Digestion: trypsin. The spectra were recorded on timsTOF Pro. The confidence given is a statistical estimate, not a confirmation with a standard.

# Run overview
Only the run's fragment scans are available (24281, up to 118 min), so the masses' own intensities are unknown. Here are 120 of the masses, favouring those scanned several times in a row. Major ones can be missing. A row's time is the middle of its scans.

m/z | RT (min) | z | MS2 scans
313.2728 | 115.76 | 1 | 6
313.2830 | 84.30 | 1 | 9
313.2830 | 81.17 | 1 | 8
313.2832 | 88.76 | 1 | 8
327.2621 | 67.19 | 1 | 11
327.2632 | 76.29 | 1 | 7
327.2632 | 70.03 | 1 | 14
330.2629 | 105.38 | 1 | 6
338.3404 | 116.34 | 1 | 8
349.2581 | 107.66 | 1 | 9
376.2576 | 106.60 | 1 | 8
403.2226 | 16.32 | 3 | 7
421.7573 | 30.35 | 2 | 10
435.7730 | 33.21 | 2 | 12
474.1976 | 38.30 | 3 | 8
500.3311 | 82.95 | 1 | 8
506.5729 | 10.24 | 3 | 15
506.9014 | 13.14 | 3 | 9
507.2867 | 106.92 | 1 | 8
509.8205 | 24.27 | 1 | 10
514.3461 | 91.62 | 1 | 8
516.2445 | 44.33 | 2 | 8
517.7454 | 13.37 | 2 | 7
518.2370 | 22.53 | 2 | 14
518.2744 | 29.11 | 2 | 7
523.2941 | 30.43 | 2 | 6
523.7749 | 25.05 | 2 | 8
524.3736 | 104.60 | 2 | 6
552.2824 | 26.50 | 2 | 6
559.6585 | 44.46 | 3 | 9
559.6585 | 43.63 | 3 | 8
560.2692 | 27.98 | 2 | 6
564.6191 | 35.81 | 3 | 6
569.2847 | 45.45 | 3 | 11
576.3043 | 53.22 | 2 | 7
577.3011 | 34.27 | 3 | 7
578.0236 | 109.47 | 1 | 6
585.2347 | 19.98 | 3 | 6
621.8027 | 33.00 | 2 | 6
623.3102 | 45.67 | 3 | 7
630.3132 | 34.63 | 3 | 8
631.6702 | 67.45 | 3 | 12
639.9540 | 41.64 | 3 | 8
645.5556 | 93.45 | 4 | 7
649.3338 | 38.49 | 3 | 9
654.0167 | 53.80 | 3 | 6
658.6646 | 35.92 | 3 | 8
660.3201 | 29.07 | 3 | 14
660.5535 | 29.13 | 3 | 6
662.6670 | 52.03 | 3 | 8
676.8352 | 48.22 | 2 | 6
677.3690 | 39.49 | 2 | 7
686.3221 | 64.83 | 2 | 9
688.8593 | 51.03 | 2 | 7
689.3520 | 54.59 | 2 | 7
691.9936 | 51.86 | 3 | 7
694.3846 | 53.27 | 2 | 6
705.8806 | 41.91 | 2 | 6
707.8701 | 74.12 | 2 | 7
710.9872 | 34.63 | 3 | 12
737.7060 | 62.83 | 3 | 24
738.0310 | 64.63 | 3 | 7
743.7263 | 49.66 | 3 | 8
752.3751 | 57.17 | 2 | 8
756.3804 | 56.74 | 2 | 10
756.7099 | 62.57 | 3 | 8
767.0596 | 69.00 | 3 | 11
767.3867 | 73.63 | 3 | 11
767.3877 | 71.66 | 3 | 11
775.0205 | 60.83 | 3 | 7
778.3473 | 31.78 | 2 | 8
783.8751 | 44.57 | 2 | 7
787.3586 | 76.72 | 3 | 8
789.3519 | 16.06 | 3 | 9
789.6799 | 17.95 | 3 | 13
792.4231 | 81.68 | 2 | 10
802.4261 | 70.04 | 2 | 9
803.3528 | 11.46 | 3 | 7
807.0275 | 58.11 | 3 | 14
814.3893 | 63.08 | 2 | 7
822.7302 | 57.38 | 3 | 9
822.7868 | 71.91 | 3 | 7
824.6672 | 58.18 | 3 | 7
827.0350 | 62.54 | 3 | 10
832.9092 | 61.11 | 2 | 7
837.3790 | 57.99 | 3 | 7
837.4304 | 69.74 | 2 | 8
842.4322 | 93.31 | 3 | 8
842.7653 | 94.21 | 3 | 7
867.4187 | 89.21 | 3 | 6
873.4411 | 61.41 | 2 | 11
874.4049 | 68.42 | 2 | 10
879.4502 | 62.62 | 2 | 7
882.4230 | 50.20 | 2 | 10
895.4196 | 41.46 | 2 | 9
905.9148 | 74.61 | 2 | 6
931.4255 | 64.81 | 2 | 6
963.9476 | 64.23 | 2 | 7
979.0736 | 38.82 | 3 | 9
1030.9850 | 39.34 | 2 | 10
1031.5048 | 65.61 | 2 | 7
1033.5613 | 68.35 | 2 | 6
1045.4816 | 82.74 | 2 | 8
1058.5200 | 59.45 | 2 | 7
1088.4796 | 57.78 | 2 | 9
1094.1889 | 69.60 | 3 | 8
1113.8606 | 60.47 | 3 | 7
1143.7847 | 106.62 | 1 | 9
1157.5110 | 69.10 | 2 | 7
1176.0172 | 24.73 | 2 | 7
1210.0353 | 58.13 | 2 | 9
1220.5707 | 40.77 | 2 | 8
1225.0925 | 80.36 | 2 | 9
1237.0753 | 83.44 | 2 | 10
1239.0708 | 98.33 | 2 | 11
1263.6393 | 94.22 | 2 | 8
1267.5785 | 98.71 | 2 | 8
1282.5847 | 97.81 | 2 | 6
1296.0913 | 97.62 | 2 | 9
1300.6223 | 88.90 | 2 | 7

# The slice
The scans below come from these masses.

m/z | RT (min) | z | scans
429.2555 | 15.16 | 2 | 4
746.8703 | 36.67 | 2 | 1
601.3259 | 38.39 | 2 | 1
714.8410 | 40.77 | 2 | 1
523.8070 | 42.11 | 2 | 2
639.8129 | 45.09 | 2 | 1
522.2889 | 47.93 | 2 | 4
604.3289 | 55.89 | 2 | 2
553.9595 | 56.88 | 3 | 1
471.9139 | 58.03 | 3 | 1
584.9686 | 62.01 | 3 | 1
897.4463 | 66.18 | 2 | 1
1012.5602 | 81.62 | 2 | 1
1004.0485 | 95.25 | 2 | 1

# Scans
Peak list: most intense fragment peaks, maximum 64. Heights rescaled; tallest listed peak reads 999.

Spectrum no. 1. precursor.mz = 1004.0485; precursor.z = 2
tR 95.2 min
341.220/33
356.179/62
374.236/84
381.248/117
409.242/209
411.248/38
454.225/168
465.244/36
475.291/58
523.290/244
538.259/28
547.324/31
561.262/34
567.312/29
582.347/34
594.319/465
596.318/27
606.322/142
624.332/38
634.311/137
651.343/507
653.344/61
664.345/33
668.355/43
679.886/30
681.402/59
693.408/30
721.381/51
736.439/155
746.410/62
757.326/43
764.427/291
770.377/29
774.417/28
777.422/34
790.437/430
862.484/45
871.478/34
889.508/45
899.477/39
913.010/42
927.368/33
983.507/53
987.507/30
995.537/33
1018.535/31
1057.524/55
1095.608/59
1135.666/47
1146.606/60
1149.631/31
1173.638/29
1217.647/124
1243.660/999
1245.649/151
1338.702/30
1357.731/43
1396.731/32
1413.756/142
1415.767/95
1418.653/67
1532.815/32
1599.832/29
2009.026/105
Peak assignments: 374.24: y3, 381.25: a4, 409.24: b4, 454.23: PQEV internal, 475.29: y4, 523.29: b5, 594.32: b6, 634.31: b7-NH3, 651.34: b7, 746.41: b8-H2O, 764.43: b8, 790.44: y7, 889.51: y8, 913.01: y17++, 995.54: parent-NH3++, 1146.61: y10, 1217.65: b12, 1243.66: y11, 1396.73: y13-NH3, 1413.76: y13, 1532.82: b15
Rank 1: (-17.03)-QALINAGLPQEVPAFTLNK
ID confidence: almost certain, 99%

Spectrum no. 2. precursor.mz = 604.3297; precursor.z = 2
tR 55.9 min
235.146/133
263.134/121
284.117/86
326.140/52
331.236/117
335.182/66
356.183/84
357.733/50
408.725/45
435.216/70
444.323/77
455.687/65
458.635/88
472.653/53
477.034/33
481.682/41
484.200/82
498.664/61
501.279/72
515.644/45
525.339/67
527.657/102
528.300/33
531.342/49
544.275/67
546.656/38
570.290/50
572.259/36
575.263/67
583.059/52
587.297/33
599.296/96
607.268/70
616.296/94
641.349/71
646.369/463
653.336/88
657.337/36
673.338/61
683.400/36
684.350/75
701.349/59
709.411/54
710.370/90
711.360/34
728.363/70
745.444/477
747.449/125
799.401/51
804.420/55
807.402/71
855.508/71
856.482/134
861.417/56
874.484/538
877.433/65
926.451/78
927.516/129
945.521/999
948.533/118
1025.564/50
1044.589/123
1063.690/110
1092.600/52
Peak assignments: 235.15: a2, 263.13: b2, 331.24: y3, 444.32: y4, 531.34: y5, 544.28: b5-H2O, 646.37: y6, 745.44: y7, 856.48: y8-H2O, 874.48: y8, 877.43: b8, 927.52: y9-H2O, 945.52: y9, 1044.59: y10
Rank 1: YVAEVDSLLAK
ID confidence: almost certain, 99%

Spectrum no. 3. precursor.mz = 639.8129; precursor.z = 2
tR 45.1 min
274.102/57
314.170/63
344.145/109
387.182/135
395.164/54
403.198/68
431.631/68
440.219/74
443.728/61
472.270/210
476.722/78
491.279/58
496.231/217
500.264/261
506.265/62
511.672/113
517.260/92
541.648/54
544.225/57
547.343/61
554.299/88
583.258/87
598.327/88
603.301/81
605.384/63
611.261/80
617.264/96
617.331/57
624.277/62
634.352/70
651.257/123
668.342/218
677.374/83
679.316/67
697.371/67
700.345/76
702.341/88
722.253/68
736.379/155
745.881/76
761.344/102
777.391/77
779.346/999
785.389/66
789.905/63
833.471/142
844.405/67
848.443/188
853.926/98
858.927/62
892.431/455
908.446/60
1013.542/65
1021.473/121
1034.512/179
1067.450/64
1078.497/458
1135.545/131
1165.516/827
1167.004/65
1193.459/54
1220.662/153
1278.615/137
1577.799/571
Peak assignments: 274.10: SGE internal, 387.18: b4, 472.27: a5, 496.23: y4, 500.26: b5, 583.26: y11++, 611.26: y5, 668.34: b7, 761.34: y7-H2O, 779.35: y7, 892.43: y8, 1021.47: y9, 1078.50: y10, 1165.52: y11
Rank 1: ISGELPADFSDK
ID confidence: almost certain, 99%

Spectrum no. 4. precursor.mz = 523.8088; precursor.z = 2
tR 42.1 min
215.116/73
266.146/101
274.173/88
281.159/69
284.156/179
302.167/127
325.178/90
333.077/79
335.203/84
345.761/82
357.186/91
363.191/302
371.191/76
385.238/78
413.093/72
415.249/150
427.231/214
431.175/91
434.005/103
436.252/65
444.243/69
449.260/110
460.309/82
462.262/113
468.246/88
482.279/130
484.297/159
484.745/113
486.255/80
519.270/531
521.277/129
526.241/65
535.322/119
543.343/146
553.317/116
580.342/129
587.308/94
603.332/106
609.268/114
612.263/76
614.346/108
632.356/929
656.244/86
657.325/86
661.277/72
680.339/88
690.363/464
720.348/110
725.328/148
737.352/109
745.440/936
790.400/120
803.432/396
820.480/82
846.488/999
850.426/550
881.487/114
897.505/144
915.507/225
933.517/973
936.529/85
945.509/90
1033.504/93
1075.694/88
Peak assignments: 274.17: a3, 284.16: b3-H2O, 302.17: b3, 363.19: y3, 385.24: TLLG internal, 415.25: b4, 444.24: y4-H2O, 462.26: y4, 519.27: y5, 614.35: y6-H2O, 632.36: y6, 745.44: y7, 846.49: y8, 915.51: y9-H2O, 933.52: y9
Rank 1: LSTLLGVSEK
ID confidence: almost certain, 99%

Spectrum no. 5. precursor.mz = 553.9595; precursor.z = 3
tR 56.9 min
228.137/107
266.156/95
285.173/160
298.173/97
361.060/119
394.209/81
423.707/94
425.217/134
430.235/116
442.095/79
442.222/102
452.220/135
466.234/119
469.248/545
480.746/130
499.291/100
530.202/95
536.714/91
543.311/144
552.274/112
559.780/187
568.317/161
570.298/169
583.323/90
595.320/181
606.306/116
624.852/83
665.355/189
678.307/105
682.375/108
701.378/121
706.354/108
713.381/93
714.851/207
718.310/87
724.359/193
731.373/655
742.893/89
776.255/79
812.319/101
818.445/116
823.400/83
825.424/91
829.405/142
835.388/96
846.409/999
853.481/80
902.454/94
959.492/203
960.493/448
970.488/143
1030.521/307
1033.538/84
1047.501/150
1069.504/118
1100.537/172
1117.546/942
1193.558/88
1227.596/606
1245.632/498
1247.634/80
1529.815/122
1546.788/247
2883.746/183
Peak assignments: 423.71: y7++, 543.31: b5, 713.38: y6-H2O, 714.85: y13-NH3++, 731.37: y6, 846.41: y7, 1100.54: y10-NH3, 1117.55: y10, 1227.60: y11-H2O, 1245.63: y11, 1546.79: y14
Rank 1: ITLSQLASDRTDSPR
ID confidence: more likely than not, 80%
Also possible: other (less likely, 20%)

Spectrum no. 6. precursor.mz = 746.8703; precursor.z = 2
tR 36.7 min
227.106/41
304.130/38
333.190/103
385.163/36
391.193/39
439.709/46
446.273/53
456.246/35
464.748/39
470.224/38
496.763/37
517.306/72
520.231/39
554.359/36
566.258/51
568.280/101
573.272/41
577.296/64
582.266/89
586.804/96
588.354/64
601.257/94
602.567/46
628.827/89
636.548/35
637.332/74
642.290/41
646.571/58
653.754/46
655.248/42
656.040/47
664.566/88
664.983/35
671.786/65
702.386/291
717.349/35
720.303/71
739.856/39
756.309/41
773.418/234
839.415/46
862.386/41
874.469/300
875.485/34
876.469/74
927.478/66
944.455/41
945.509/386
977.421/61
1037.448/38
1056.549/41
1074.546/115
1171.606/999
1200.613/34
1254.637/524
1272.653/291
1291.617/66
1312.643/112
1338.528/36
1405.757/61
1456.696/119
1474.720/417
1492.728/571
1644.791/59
Peak assignments: 304.13: b3-H2O, 333.19: y3, 446.27: y4, 464.75: y10-NH3++, 470.22: PEATA internal, 517.31: y5, 577.30: y12-H2O++, 588.35: y6, 601.26: b6-H2O, 702.39: y7, 773.42: y8, 874.47: y9, 945.51: y10, 1056.55: y11-H2O, 1074.55: y11, 1171.61: y12, 1254.64: y13-H2O, 1272.65: y13, 1312.64: y14-NH3, 1492.73: parent
Rank 1: YGTPEATANAAISAR
ID confidence: almost certain, 99%

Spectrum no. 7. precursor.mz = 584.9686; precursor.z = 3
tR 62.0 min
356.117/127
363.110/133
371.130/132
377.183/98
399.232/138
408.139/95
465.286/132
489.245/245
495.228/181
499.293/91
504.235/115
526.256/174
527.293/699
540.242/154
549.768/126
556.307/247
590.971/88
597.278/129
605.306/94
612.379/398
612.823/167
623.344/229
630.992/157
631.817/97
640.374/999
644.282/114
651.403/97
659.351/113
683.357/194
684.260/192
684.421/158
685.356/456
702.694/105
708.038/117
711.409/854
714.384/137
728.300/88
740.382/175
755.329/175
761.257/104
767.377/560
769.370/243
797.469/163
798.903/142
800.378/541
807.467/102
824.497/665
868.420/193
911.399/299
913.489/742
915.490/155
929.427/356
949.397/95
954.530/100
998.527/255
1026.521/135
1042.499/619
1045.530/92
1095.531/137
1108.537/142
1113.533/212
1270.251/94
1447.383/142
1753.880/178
Peak assignments: 399.23: b3, 408.14: DEY internal, 499.29: a4, 527.29: b4, 556.31: y4, 605.31: y10-NH3++, 612.38: a5, 623.34: b5-NH3, 640.37: b5, 685.36: y5, 711.41: b6, 798.90: y13++, 800.38: y6, 807.47: b7-NH3, 824.50: b7, 911.40: y7-H2O, 929.43: y7, 1042.50: y8, 1095.53: y9-H2O, 1113.53: y9
Rank 1: RLEQIALEDEYFVK
ID confidence: almost certain, 99%

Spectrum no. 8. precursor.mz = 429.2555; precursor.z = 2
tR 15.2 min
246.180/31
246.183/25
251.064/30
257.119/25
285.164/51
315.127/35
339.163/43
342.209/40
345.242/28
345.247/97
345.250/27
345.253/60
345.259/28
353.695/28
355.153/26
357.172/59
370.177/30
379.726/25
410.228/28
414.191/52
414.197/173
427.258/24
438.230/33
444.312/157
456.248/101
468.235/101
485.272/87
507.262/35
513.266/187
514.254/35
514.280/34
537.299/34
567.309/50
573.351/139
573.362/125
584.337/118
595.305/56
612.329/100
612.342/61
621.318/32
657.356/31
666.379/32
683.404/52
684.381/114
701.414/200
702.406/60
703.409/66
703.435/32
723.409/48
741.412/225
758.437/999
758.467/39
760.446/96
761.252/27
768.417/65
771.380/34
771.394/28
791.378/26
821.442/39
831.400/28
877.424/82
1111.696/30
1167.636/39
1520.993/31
Peak assignments: 246.18: y2, 315.13: GQE internal, 342.21: y6-H2O++, 345.25: y3, 379.73: y7++, 414.20: b4, 444.31: y4, 485.27: a5, 513.27: b5, 573.36: y5, 584.34: a6, 595.31: b6-NH3, 612.33: b6, 683.40: y6-H2O, 684.38: y6-NH3, 701.41: y6, 741.41: y7-NH3, 758.44: y7
Rank 1: VGQEVVVK
ID confidence: almost certain, 99%

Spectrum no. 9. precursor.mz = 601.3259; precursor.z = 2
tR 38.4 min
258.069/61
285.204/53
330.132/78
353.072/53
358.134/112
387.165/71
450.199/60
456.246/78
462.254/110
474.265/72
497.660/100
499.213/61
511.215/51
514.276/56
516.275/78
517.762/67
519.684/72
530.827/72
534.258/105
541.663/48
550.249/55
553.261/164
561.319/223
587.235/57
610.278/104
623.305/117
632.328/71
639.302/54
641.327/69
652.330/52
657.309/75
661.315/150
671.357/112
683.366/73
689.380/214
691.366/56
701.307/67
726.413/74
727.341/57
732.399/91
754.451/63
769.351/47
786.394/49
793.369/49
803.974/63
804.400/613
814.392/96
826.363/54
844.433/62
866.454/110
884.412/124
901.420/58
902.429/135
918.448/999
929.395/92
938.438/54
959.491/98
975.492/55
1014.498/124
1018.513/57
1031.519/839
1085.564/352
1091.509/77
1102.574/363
Peak assignments: 358.13: NDQ internal, 456.25: DQVL internal, 462.25: y4, 516.28: y9++, 561.32: y5, 623.31: b6-H2O, 641.33: b6, 689.38: y6, 786.39: y7-H2O, 804.40: y7, 901.42: y8-NH3, 918.45: y8, 1014.50: y9-NH3, 1031.52: y9, 1085.56: y10-NH3, 1102.57: y10
Rank 1: VAINDQVLSDK
ID confidence: almost certain, 99%

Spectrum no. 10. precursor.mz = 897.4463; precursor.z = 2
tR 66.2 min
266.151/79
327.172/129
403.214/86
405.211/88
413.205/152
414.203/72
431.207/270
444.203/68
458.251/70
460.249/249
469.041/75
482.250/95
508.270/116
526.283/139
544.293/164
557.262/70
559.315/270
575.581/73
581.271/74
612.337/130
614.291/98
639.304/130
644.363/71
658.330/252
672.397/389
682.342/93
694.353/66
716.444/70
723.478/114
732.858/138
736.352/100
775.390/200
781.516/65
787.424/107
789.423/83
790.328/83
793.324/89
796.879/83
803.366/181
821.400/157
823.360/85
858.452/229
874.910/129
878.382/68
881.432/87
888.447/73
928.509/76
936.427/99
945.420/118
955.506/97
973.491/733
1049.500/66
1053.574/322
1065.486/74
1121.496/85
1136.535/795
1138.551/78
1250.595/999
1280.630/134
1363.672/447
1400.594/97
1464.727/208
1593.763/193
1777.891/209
Peak assignments: 403.21: a4, 413.21: b4-H2O, 431.21: b4, 460.25: y4, 526.28: b5-H2O, 544.29: b5, 559.32: y5, 658.33: b6, 672.40: y6, 682.34: y12++, 732.86: y13++, 787.42: y7, 821.40: b7, 858.45: y8, 888.45: parent-H2O++, 936.43: b8, 973.49: y9, 1136.54: y10, 1250.60: y11, 1363.67: y12, 1464.73: y13, 1593.76: y14
Rank 1: TVETINYDADIVDVAR
ID confidence: almost certain, 99%

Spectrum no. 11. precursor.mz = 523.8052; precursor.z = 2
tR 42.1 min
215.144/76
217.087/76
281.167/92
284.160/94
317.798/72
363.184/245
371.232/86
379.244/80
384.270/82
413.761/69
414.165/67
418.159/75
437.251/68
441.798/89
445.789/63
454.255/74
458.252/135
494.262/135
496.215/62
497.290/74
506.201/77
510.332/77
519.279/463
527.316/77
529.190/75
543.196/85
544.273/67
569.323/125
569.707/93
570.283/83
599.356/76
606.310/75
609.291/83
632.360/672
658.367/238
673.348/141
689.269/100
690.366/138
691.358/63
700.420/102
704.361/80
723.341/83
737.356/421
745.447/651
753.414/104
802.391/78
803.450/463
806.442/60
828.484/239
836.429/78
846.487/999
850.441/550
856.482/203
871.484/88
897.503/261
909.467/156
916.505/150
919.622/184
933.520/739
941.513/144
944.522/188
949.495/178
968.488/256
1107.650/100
Same precursor as scan 4 and at about the same time. Shared peaks include that scan's y3, y5, y6, y7, y8 and y9.
Peak assignments: 284.16: b3-H2O, 363.18: y3, 458.25: y9-H2O++, 510.33: b5-H2O, 519.28: y5, 632.36: y6, 745.45: y7, 828.48: y8-H2O, 846.49: y8, 916.51: y9-NH3, 933.52: y9
Rank 1: LSTLLGVSEK
ID confidence: almost certain, 99%

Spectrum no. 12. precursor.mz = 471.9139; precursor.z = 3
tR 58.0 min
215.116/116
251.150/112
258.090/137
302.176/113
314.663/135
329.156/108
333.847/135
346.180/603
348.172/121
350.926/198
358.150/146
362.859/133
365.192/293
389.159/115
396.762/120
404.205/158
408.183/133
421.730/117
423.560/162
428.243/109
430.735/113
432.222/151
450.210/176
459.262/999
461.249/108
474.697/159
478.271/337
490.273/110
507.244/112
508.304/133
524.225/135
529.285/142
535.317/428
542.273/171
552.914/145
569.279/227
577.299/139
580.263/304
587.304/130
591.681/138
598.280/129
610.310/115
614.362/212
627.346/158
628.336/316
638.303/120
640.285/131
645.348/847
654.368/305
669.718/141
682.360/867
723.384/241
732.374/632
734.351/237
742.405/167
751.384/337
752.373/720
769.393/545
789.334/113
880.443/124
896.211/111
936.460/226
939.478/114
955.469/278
Peak assignments: 251.15: HL internal, 314.66: y5-NH3++, 329.16: y3-NH3, 346.18: y3, 365.19: b3, 459.26: y4, 461.25: b4-NH3, 478.27: b4, 645.35: y5, 654.37: a6, 682.36: b6, 732.37: y6, 751.38: b7-H2O, 752.37: b7-NH3, 769.39: b7, 936.46: y8, 955.47: b8
Rank 1: INHLGFSWLNGR
ID confidence: almost certain, 99%

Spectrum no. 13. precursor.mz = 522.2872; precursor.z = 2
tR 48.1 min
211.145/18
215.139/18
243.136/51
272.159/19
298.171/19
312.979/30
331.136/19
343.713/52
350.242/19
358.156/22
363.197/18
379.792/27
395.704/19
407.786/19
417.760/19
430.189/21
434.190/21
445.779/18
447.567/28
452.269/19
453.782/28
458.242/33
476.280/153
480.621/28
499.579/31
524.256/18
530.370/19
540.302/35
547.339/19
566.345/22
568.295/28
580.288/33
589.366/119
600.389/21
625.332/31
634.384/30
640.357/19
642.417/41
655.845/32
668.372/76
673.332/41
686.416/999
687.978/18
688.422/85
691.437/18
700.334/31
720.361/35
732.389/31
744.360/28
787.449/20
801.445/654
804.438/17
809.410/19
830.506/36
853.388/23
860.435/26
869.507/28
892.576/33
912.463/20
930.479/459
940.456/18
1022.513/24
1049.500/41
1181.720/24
Peak assignments: 211.15: PL internal, 215.14: a2, 243.14: b2, 343.71: y6++, 358.16: b3, 363.20: y3, 476.28: y4, 540.30: a5, 568.30: b5, 589.37: y5, 686.42: y6, 801.45: y7, 912.46: y8-H2O, 930.48: y8
Rank 1: LEDPLLTSR
ID confidence: almost certain, 99%

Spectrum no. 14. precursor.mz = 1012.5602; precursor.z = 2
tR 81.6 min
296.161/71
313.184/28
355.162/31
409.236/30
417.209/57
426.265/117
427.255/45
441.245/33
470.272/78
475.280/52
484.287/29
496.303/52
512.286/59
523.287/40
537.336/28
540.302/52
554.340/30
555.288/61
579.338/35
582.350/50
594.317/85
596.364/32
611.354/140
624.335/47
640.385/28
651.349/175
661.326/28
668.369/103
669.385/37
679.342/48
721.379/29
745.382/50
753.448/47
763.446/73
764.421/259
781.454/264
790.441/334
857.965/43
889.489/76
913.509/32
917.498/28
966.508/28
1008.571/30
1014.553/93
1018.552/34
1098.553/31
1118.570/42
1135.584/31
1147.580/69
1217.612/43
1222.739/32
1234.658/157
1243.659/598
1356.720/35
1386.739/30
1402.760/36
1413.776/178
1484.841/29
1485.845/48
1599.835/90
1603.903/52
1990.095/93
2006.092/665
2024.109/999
Compared with scan 1, this peptide measures about 17.02 Da heavier. Shared peaks include scan 1's y4, y7, y11 and y13. Shifted by that mass: that scan's b4 to 426.27, b5 to 540.30, b6 to 611.35, b7 to 668.37, b8 to 781.45.
Peak assignments: 296.16: b3-NH3, 313.18: b3, 355.16: PQE internal, 409.24: b4-NH3, 417.21: PAFT internal, 426.27: b4, 475.28: y4, 523.29: b5-NH3, 540.30: b5, 594.32: b6-NH3, 611.35: b6, 651.35: b7-NH3, 668.37: b7, 763.45: b8-H2O, 764.42: b8-NH3, 781.45: b8, 790.44: y7, 1018.55: y9, 1118.57: b11-NH3, 1135.58: b11, 1234.66: b12, 1243.66: y11, 1356.72: y12, 1402.76: b14, 1413.78: y13, 2024.11: parent
Rank 1: QALINAGLPQEVPAFTLNK
ID confidence: almost certain, 99%

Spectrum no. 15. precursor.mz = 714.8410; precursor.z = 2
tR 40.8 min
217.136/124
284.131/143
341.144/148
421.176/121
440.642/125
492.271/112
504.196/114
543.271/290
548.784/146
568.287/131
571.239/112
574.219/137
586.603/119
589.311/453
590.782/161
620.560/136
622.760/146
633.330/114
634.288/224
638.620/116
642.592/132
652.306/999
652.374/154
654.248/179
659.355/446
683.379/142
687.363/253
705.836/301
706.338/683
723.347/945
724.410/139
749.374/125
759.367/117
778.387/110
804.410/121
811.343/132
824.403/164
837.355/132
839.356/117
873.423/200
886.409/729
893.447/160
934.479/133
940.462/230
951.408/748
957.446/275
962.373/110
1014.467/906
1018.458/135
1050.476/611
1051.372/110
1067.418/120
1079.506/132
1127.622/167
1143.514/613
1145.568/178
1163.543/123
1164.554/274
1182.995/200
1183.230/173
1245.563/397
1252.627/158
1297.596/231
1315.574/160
Peak assignments: 543.27: b6, 652.31: y5, 705.84: parent-H2O++, 706.34: b7, 723.35: y6, 759.37: b8-H2O, 886.41: y7, 893.45: y8-CH4SO, 957.45: y8, 1014.47: y9, 1079.51: y10-CH4SO, 1143.51: y10
Rank 1: IATEGAYAPFNM(+15.99)K
ID confidence: almost certain, 99%

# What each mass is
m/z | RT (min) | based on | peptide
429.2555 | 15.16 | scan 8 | VGQEVVVK
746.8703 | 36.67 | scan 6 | YGTPEATANAAISAR
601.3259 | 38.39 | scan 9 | VAINDQVLSDK
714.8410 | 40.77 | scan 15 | IATEGAYAPFNM(+15.99)K
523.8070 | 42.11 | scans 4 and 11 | LSTLLGVSEK
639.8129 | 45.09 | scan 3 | ISGELPADFSDK
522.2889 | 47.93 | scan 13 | LEDPLLTSR
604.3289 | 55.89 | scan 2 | YVAEVDSLLAK
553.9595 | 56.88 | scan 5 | ITLSQLASDRTDSPR (uncertain)
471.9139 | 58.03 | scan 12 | INHLGFSWLNGR
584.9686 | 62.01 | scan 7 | RLEQIALEDEYFVK
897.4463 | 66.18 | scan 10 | TVETINYDADIVDVAR
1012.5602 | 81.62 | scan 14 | QALINAGLPQEVPAFTLNK
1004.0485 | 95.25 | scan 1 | (-17.03)-QALINAGLPQEVPAFTLNK